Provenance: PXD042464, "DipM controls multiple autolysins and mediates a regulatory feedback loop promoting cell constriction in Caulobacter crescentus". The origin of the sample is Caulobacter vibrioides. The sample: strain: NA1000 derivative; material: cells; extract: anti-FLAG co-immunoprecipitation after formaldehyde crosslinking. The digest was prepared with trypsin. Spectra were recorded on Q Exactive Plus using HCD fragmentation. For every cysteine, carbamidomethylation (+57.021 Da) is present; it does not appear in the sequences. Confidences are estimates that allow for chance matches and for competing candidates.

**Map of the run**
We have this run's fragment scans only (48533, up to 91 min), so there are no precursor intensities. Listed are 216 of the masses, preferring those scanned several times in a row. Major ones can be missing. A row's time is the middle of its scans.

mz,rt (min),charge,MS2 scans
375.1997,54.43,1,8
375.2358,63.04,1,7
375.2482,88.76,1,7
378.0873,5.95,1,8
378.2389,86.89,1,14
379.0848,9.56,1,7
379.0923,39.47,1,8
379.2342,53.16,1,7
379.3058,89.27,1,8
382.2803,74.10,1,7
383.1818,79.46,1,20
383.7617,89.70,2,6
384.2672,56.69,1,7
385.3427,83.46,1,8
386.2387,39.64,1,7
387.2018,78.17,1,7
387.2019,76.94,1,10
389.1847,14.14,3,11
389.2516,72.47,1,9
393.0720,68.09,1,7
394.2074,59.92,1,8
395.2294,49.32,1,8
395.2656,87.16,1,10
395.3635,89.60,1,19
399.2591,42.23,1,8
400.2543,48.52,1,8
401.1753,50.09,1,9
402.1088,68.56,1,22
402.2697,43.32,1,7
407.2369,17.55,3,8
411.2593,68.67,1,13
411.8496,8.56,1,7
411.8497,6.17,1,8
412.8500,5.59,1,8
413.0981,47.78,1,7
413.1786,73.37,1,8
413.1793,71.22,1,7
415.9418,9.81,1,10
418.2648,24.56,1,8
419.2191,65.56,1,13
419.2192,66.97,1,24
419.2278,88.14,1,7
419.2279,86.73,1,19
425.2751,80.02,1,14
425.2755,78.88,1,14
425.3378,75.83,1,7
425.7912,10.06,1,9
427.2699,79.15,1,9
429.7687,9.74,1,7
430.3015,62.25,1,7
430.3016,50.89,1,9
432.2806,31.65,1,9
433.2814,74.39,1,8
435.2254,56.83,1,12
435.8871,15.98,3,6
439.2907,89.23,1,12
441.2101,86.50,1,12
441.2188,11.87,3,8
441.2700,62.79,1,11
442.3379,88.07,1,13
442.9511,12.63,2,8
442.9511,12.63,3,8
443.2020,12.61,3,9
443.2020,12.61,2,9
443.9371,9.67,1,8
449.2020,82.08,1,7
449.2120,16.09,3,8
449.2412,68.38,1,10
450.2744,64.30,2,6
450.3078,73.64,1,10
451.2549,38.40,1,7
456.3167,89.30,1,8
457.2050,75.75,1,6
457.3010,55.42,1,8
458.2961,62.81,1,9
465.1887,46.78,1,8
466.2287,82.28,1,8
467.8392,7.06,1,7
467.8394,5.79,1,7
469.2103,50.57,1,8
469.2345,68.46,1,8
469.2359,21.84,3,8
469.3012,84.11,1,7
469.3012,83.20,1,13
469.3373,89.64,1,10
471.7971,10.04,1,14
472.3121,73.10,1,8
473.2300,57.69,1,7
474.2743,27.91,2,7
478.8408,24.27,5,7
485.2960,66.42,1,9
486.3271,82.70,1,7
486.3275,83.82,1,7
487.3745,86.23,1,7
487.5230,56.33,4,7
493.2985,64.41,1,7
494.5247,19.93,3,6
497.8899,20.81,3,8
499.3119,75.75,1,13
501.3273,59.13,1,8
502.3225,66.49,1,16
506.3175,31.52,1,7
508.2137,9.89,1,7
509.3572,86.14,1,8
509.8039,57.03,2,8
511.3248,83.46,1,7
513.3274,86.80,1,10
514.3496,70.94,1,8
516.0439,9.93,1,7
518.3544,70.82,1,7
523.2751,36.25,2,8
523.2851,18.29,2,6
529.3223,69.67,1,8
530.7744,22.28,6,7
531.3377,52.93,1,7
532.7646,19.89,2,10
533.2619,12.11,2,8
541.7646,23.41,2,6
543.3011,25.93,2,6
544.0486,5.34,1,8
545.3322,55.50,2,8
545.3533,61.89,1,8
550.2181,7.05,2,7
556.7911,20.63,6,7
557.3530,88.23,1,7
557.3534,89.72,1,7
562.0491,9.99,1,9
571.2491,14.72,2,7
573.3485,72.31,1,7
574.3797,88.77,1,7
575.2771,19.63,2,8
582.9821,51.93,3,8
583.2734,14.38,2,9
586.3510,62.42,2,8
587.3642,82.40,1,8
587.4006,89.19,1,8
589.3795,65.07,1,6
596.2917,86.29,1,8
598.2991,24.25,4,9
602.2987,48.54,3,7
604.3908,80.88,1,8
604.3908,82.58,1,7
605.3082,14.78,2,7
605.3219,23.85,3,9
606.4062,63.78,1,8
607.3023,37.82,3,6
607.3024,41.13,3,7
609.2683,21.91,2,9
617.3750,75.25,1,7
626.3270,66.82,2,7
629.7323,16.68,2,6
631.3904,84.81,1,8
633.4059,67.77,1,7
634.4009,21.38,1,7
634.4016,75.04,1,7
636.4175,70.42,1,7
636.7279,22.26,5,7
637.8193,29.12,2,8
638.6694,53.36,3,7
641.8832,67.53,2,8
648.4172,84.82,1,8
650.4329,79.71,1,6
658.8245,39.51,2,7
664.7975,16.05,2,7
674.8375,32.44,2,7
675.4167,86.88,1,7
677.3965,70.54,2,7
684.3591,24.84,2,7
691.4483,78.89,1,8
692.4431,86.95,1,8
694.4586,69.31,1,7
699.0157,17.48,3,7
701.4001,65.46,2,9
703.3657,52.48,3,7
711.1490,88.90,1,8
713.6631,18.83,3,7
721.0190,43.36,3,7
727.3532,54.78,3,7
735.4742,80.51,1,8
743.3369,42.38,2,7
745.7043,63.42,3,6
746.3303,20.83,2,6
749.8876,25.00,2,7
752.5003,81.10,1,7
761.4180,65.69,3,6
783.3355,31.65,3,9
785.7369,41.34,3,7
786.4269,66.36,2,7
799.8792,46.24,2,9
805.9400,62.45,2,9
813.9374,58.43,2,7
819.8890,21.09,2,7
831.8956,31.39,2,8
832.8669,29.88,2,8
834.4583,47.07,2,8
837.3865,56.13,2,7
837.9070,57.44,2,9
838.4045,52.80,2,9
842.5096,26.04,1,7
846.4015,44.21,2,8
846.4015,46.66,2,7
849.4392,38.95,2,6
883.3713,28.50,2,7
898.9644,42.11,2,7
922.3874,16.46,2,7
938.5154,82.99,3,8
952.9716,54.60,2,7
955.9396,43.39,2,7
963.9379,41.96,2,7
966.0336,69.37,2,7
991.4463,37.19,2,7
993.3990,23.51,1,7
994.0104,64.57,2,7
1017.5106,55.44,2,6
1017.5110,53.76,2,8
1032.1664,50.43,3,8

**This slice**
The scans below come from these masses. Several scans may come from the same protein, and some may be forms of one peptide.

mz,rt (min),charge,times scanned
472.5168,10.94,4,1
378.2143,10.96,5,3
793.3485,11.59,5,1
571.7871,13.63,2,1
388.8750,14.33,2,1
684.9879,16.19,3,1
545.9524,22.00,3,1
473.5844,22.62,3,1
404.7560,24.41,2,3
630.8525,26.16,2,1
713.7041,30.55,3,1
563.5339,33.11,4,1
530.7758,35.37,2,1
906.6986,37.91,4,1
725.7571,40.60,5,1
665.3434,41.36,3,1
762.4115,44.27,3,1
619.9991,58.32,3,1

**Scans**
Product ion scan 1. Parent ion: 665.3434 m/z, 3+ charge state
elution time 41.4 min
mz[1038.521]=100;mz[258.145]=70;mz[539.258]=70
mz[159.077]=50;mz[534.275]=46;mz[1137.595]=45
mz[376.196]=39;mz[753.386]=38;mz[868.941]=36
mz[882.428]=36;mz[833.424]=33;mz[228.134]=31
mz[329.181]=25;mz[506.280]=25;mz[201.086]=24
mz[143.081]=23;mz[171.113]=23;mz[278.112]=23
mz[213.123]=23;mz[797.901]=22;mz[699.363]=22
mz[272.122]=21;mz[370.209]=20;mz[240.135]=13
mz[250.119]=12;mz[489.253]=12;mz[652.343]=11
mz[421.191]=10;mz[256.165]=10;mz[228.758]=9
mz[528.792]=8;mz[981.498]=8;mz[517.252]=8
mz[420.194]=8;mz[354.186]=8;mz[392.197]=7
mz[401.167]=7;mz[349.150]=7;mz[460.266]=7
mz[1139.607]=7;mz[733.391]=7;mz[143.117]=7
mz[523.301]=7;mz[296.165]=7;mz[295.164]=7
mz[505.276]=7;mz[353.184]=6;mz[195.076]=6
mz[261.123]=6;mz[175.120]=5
Hits:
1. SAVAAEAEKVGVETLYSGGR, probability 99%
Protein: Stomatin/prohibitin-related protein (CCNA_02619, A0A0H3CA87)
Matched peaks: 1038.521 y10 | 258.145 b3 | 539.258 y5 | 159.077 b2 | 1137.595 y11 | 376.196 y4 | 753.386 y7 | 868.941 y17++ | 882.428 y8 | 833.424 y16++ | 329.181 b4 | 201.086 int AE | 143.081 int AA | 171.113 int AV | 797.901 y15++ | 272.122 int AAE | 240.135 b3-H2O | 652.343 y6 | 256.165 int VGV | 981.498 y9 | 401.167 int AEAE | 733.391 y14++ | 143.117 int AV-CO | 261.123 y5-H2O++ | 175.120 y1

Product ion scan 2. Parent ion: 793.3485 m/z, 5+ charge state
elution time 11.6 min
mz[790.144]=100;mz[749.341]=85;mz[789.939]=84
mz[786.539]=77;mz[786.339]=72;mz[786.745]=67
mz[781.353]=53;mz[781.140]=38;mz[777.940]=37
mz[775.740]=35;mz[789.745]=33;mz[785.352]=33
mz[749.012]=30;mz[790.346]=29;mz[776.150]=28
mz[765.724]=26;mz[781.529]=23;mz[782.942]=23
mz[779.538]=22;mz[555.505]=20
Hits: none found

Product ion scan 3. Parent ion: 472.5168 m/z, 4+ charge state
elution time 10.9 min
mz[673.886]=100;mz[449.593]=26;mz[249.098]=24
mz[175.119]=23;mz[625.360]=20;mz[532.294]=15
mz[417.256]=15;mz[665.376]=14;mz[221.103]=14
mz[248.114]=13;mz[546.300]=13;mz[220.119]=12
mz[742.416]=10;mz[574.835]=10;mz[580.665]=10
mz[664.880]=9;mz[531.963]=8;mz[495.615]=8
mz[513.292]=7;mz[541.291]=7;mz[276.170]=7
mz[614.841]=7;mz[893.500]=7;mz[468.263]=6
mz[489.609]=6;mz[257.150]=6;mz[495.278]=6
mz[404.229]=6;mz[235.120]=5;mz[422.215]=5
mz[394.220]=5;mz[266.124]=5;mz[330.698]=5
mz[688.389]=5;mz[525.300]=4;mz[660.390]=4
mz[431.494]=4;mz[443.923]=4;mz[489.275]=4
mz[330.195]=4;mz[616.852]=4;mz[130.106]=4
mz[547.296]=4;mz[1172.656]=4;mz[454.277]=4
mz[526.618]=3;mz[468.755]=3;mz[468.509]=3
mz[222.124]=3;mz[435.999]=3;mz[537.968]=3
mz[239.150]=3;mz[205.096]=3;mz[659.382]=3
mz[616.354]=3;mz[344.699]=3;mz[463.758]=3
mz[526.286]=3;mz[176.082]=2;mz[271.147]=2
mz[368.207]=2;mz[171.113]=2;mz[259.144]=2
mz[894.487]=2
Hits:
1. FKQHPTVRPHLEGGKR, probability 99%
Protein: Electron transfer flavoprotein-ubiquinone oxidoreductase (fzeA, A0A0H3C7Z9)
Matched peaks: 673.886 y12++ | 449.593 y12+++ | 175.119 y1 | 625.360 y11++ | 417.256 y4 | 665.376 y12-NH3++ | 546.300 y5 | 742.416 y13++ | 574.835 y10++ | 580.665 y15+++ | 664.880 y12-H2O++ | 495.615 y13+++ isotope | 513.292 a4 | 541.291 b4 | 276.170 b2 | 614.841 b10++ | 893.500 y8 | 468.263 prec-NH3++++ | 495.278 y13+++ | 404.229 b3 | 235.120 int HP | 394.220 int KQH | 266.124 int QH | 688.389 int PTVRPH | 525.300 y9++ | 489.275 b8-NH3++ | 330.195 y6++ | 616.852 y11-NH3++ | 454.277 int PTVR | 537.968 y14+++ | 659.382 y6 | 616.354 y11-H2O++ | 271.147 b4++ | 259.144 b2-NH3

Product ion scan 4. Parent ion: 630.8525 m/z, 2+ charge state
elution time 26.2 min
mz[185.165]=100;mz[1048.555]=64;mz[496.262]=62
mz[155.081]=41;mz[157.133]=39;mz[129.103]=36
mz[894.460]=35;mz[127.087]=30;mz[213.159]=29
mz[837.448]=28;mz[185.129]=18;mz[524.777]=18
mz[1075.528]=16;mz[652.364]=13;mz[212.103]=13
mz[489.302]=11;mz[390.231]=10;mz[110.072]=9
Hits:
1. IVGPGNAYVTAAK, probability 99%
Protein: Histidinol dehydrogenase (hisD, Q9A5V1)
Matched peaks: 185.165 a2 | 1048.555 y11 | 496.262 y10++ | 155.081 int GP | 129.103 y1-H2O | 894.460 y9 | 127.087 int GP-CO | 213.159 b2 | 837.448 y8 | 524.777 y11++ | 652.364 y6 | 212.103 int GPG | 489.302 y5 | 390.231 y4

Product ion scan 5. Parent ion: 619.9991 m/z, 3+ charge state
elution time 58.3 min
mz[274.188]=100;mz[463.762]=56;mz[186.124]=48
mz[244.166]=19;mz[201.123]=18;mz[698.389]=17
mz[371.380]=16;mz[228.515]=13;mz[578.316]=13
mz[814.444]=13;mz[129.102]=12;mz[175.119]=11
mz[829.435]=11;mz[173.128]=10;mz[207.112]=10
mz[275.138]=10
Hits:
1. LSFDQLLDGPIRNDVR, probability 90%
Protein: Stomatin/prohibitin-related protein (CCNA_02619, A0A0H3CA87)
Matched peaks: 274.188 y2 | 463.762 y8++ | 201.123 b2 | 698.389 y12++ | 175.119 y1 | 829.435 y14++ | 173.128 a2

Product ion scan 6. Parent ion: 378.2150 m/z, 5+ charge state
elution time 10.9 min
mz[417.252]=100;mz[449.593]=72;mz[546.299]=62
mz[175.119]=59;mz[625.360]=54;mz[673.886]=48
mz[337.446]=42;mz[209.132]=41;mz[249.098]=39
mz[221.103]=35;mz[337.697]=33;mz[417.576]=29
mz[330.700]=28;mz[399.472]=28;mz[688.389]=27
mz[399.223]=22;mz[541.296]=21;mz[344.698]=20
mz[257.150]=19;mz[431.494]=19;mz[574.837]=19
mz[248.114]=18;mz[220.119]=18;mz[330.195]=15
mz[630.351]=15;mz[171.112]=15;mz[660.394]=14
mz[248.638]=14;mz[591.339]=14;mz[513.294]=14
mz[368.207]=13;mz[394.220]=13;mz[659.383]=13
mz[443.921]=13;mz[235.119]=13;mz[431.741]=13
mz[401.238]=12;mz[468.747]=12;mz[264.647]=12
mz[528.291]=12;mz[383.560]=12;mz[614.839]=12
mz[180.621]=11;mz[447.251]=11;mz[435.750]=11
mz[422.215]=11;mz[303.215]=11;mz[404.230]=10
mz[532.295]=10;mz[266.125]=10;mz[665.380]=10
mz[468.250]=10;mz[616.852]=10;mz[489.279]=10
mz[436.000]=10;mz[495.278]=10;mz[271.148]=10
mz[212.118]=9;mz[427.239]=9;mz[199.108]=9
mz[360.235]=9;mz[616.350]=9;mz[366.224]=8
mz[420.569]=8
The same neutral mass as scan 3, in a different charge state and at about the same time. The peaks in common include scan 3's y5, y6, y6++, y10++, y11++, y12++, y12+++ and y13+++.
Hits:
1. FKQHPTVRPHLEGGKR, probability 99%
Protein: Electron transfer flavoprotein-ubiquinone oxidoreductase (fzeA, A0A0H3C7Z9)
Matched peaks: 449.593 y12+++ | 546.299 y5 | 175.119 y1 | 625.360 y11++ | 673.886 y12++ | 209.132 y4++ | 688.389 int PTVRPH | 574.837 y10++ | 330.195 y6++ | 171.112 int PT-CO | 394.220 int KQH | 659.383 y6 | 235.119 int HP | 264.647 y5-H2O++ | 528.291 y5-H2O | 383.560 y10+++ | 614.839 b10++ | 180.621 y3++ | 447.251 y8++ | 303.215 y2 | 404.230 b3 | 266.125 int QH | 616.852 y11-NH3++ | 495.278 y13+++ | 271.148 b4++ | 199.108 int PT | 360.235 y3 | 616.350 y11-H2O++

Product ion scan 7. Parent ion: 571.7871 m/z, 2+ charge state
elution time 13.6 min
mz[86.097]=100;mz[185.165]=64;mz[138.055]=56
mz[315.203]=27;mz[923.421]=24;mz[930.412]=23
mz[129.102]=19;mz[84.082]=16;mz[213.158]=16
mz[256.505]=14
Hits:
1. IVGEDQADPAK, probability 60%
2. something else, probability 40%
Protein: Transcription elongation factor GreB (greB, A0A0H3C8P2), if the peptide is right
Matched peaks: 86.097 immonium L/I | 185.165 a2 | 315.203 y3 | 930.412 y9 | 129.102 y1-H2O | 84.082 immonium K-NH3 | 213.158 b2

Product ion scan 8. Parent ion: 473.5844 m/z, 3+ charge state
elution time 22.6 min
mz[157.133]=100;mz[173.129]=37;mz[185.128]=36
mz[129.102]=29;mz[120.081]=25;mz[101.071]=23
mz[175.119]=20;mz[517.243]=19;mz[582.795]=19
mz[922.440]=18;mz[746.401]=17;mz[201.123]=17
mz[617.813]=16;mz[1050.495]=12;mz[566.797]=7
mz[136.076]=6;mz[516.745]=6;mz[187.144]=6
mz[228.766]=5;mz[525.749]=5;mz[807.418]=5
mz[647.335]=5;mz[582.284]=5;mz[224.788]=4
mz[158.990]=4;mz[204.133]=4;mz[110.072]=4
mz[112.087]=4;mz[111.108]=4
Hits:
1. ALALQDQNDRFK, probability 90%
Protein: Cell shape-determining protein MreC (mreC, B8H610)
Matched peaks: 157.133 a2 | 185.128 b2 | 129.102 y1-H2O | 120.081 immonium F | 101.071 immonium Q | 517.243 y8-NH3++ | 922.440 y7 | 617.813 y10++ | 1050.495 y8 | 516.745 y8-H2O++ | 525.749 y8++ | 807.418 y6 | 112.087 immonium R-NH3

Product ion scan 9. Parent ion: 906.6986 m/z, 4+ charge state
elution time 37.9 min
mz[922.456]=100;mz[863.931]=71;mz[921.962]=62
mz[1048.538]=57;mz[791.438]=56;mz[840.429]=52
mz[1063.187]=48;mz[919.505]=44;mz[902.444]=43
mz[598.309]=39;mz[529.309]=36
Hits:
1. TAHKNGTTLREEAVGGGYLTNEEFEQYVRPEK, probability 60%
2. something else, probability 40%
Protein: Fumarate hydratase class II (fumC, Q9A6I5), if the peptide is right
Matched peaks: 922.456 b18++ isotope | 921.962 b18++ | 1048.538 y8 | 791.438 y6 | 840.429 b17++ | 919.505 y7 | 902.444 b25+++ | 598.309 y9++ | 529.309 y4

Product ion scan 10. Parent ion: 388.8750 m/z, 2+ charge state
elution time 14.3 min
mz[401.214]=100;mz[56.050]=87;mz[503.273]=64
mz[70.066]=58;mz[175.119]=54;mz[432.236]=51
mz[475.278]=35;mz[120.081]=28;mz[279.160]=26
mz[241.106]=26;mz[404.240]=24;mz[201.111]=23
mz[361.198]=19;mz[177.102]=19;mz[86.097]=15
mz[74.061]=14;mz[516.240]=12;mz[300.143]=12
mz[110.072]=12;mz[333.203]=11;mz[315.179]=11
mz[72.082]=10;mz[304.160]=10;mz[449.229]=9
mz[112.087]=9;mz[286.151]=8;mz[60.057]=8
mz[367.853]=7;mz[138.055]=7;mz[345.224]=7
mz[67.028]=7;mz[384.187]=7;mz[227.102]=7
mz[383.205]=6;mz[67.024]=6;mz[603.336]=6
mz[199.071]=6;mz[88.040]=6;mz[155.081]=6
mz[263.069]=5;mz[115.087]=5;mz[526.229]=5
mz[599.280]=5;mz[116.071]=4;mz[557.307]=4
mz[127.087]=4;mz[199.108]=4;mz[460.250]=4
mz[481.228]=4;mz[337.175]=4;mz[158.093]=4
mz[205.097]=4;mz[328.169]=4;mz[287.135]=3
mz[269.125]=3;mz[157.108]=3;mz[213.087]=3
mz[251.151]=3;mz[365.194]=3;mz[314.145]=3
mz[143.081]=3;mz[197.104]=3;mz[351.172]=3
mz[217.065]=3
Hits: not identified
Several fragments fit a peptide of similar m/z: RGFAAM[Oxidation]DPER/3 at m/z 389.18, with 175.119 y1 | 304.160 y2 | 361.198 b3 | 401.214 y3 | 432.236 b4 | 503.273 b5 | 516.240 y4

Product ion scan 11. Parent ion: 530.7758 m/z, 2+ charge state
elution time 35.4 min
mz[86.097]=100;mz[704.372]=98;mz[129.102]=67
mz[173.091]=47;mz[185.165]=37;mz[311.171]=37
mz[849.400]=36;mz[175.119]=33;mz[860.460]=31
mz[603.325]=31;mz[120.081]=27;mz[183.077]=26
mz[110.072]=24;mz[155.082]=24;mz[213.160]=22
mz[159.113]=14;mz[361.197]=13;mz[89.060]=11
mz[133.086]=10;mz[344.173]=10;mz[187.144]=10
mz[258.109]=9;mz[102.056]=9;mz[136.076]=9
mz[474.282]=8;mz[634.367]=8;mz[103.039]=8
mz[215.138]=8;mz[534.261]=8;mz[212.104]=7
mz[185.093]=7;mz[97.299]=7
Hits:
1. EAGVTEIWR, probability 99%
Protein: Histidinol dehydrogenase (hisD, Q9A5V1)
Matched peaks: 86.097 immonium L/I | 704.372 y5 | 173.091 a2 | 175.119 y1 | 860.460 y7 | 603.325 y4 | 183.077 b2-H2O | 361.197 y2 | 344.173 y2-NH3 | 258.109 b3 | 102.056 a1 | 474.282 y3

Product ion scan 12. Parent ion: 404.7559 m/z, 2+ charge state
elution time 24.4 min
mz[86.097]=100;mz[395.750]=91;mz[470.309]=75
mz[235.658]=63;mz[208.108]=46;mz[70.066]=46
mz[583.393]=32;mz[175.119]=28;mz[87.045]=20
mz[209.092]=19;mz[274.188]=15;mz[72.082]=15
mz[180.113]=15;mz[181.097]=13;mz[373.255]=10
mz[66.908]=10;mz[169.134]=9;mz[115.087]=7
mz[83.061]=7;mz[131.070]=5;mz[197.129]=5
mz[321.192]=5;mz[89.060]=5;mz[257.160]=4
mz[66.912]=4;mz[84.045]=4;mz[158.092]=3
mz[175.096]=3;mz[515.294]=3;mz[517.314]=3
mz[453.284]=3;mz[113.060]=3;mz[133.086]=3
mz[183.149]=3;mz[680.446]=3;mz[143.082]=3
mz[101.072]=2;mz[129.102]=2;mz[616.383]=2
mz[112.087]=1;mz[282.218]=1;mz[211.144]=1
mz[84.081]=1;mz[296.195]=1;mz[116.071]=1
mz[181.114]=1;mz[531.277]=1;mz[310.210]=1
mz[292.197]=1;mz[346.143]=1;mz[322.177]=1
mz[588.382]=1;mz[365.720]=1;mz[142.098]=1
Hits:
1. QPLPVVR, probability 99%
Protein: Fumarate hydratase class II (fumC, Q9A6I5)
Matched peaks: 86.097 immonium L/I | 395.750 prec-H2O++ | 470.309 y4 | 235.658 y4++ | 208.108 b2-H2O | 70.066 immonium P | 583.393 y5 | 175.119 y1 | 209.092 b2-NH3 | 274.188 y2 | 72.082 immonium V | 373.255 y3 | 169.134 int PV-CO | 197.129 int PV | 321.192 b3-H2O | 257.160 y2-NH3 | 84.045 immonium Q-NH3 | 158.092 y1-NH3 | 517.314 b5-H2O | 453.284 y4-NH3 | 183.149 int PL-CO | 680.446 y6 | 101.072 a1 | 616.383 b6-H2O | 112.087 immonium R-NH3 | 211.144 int PL | 296.195 int PVV | 310.210 int LPV | 292.197 y5++ | 322.177 b3-NH3

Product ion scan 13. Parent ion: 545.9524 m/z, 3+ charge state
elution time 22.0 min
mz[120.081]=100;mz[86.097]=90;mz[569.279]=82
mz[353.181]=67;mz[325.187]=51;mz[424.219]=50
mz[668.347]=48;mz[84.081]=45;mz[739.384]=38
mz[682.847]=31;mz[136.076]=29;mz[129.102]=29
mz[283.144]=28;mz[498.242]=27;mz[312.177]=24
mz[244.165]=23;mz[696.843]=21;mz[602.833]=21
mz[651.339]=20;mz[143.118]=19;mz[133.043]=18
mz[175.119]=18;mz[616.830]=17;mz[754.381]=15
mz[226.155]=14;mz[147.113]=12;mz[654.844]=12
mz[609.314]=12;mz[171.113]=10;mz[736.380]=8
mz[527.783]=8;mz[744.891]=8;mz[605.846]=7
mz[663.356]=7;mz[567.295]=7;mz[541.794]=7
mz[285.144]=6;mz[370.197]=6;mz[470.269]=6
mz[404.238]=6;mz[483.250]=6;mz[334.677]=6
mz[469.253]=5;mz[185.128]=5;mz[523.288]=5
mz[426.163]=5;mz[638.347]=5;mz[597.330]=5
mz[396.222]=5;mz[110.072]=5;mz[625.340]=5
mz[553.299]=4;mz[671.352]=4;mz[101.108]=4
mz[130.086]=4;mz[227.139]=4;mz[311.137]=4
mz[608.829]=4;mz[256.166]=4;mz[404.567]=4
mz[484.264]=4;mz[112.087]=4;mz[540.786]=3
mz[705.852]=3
Hits:
1. FYDLNRRPAVCPK, probability 99%
Protein: TIGR02300 family protein (CCNA_03705, A0A0H3CDT2)
Matched peaks: 120.081 immonium F | 86.097 immonium L/I | 84.081 immonium K-NH3 | 136.076 immonium Y | 129.102 y1-H2O | 283.144 a2 | 244.165 y2 | 696.843 b11++ | 133.043 immonium C(cam) | 616.830 b10++ | 226.155 y2-H2O | 147.113 y1 | 654.844 y11-NH3++ | 744.891 y12++ | 605.846 y10++ | 663.356 y11++ | 567.295 b9++ | 483.250 b7++ | 426.163 b3 | 597.330 y10-NH3++ | 671.352 y6 | 101.108 immonium K | 130.086 y1-NH3 | 227.139 y2-NH3 | 311.137 b2 | 112.087 immonium R-NH3 | 540.786 y9-NH3++

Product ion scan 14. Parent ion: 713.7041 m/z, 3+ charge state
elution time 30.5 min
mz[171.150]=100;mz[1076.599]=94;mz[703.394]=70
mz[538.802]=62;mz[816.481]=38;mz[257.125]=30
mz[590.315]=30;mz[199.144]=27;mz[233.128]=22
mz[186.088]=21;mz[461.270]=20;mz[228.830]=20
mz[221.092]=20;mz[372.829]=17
Hits:
1. VVQQGYATSEPYLIEKEGK, probability 90%
Protein: ABC transporter substrate-binding protein (CCNA_02716, A0A0H3CCW7)
Matched peaks: 171.150 a2 | 1076.599 y9 | 703.394 y6 | 538.802 y9++ | 816.481 y7 | 257.125 int QQ | 590.315 y5 | 199.144 b2 | 186.088 int QG | 461.270 y4 | 221.092 int GY

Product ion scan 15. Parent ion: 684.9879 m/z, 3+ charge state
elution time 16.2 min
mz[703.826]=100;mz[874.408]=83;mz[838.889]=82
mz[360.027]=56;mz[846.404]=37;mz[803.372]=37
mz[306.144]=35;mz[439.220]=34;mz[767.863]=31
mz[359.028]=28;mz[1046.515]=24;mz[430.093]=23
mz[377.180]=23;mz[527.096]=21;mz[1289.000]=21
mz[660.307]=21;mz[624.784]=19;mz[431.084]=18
Hits:
1. AAYAAAQSAGGAADGDRTAMAR, probability 90%
Protein: Transcription elongation factor GreB (greB, A0A0H3C8P2)
Matched peaks: 703.826 y15++ | 874.408 y19++ | 838.889 b19++ | 803.372 b18++ | 306.144 b3 | 439.220 y8++ | 767.863 y16++ | 377.180 b4 | 660.307 y14++ | 624.784 y13++

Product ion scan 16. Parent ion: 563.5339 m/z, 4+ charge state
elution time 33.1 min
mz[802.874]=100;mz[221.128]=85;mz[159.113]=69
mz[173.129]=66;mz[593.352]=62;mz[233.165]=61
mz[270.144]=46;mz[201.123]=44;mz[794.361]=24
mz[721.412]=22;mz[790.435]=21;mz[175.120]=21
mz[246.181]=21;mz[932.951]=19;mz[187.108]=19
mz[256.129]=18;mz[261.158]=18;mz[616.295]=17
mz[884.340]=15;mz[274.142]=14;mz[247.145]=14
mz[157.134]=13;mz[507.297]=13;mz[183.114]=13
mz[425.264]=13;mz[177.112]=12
Hits:
1. LSSVFLSATNHEEDQPAHLR, probability 90%
Protein: Electron transfer flavoprotein-ubiquinone oxidoreductase (fzeA, A0A0H3C7Z9)
Matched peaks: 802.874 y14++ | 159.113 int SV-CO | 173.129 a2 | 593.352 y5 | 233.165 int FL-CO | 270.144 b3-H2O | 201.123 b2 | 794.361 y14-NH3++ | 721.412 y6 | 175.120 y1 | 932.951 y16++ | 187.108 int SV | 256.129 int SSV-H2O | 261.158 int FL | 616.295 y10++ | 274.142 int SSV | 247.145 int VF | 183.114 b2-H2O | 425.264 y3

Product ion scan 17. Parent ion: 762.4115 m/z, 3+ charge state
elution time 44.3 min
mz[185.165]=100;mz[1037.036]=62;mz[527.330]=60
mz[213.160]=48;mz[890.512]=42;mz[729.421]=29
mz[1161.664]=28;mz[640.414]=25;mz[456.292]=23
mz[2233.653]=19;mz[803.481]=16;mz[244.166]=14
Hits:
1. IVGEDQADPAKGTISYIAPIAR, probability 90%
Protein: Transcription elongation factor GreB (greB, A0A0H3C8P2)
Matched peaks: 185.165 a2 | 1037.036 y20++ | 527.330 y5 | 213.160 b2 | 890.512 y8 | 729.421 y14++ | 1161.664 y11 | 640.414 y6 | 456.292 y4 | 803.481 y7

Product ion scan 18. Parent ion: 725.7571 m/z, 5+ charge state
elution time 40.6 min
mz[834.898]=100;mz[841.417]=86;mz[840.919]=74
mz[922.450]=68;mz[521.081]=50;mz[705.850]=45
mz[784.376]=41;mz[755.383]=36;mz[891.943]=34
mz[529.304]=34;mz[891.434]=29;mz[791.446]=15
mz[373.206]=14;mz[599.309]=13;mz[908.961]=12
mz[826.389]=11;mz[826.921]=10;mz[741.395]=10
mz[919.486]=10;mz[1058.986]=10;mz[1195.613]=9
Hits:
1. TAHKN[Deamidated]GTTLREEAVGGGYLTNEEFEQYVRPEK, probability 75%
2. something else, probability 25%
Protein: Fumarate hydratase class II (fumC, Q9A6I5), if the peptide is right
Matched peaks: 834.898 y13++ | 841.417 b17++ isotope | 840.919 b17++ | 922.450 b18++ | 705.850 b13++ | 784.376 y12++ | 755.383 b14++ | 891.943 y14++ isotope | 529.304 y4 | 891.434 y14++ | 791.446 y6 | 373.206 y3 | 826.389 y13-NH3++ | 919.486 y7 | 1195.613 y9

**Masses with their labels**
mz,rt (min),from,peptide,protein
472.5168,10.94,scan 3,FKQHPTVRPHLEGGKR,fzeA
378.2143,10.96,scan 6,FKQHPTVRPHLEGGKR,fzeA
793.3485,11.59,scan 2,not assigned,-
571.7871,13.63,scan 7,IVGEDQADPAK (uncertain),"greB, if the peptide is right"
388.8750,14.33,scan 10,not assigned,-
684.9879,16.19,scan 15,AAYAAAQSAGGAADGDRTAMAR,greB
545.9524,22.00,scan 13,FYDLNRRPAVCPK,TIGR02300 family protein (A0A0H3CDT2)
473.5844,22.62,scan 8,ALALQDQNDRFK,mreC
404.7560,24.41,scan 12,QPLPVVR,fumC
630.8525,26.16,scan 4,IVGPGNAYVTAAK,hisD
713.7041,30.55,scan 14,VVQQGYATSEPYLIEKEGK,ABC transporter substrate-binding protein (A0A0H3CCW7)
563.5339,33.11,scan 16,LSSVFLSATNHEEDQPAHLR,fzeA
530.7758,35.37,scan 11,EAGVTEIWR,hisD
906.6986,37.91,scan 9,TAHKNGTTLREEAVGGGYLTNEEFEQYVRPEK (uncertain),"fumC, if the peptide is right"
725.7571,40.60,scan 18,TAHKN[Deamidated]GTTLREEAVGGGYLTNEEFEQYVRPEK (uncertain),"fumC, if the peptide is right"
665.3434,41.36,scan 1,SAVAAEAEKVGVETLYSGGR,Stomatin/prohibitin-related protein (A0A0H3CA87)
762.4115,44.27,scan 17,IVGEDQADPAKGTISYIAPIAR,greB
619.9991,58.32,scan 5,LSFDQLLDGPIRNDVR,Stomatin/prohibitin-related protein (A0A0H3CA87)

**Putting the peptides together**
- Scans 1 and 5: 2 peptides of Stomatin/prohibitin-related protein (CCNA_02619, A0A0H3CA87). These scans cover residues 147-182 of its 301 residues.
- Scans 3, 6 and 16: 2 peptides of Electron transfer flavoprotein-ubiquinone oxidoreductase (fzeA, A0A0H3C7Z9). These scans cover residues 285-300 and 460-479 of its 558 residues.
- Scans 4 and 11: 2 peptides of Histidinol dehydrogenase (hisD, Q9A5V1). These scans cover residues 175-183 and 206-218 of its 428 residues.
- Scans 15 and 17: 2 peptides of Transcription elongation factor GreB (greB, A0A0H3C8P2). These scans cover residues 47-68 and 115-136 of its 160 residues. Scan 7 may belong here too.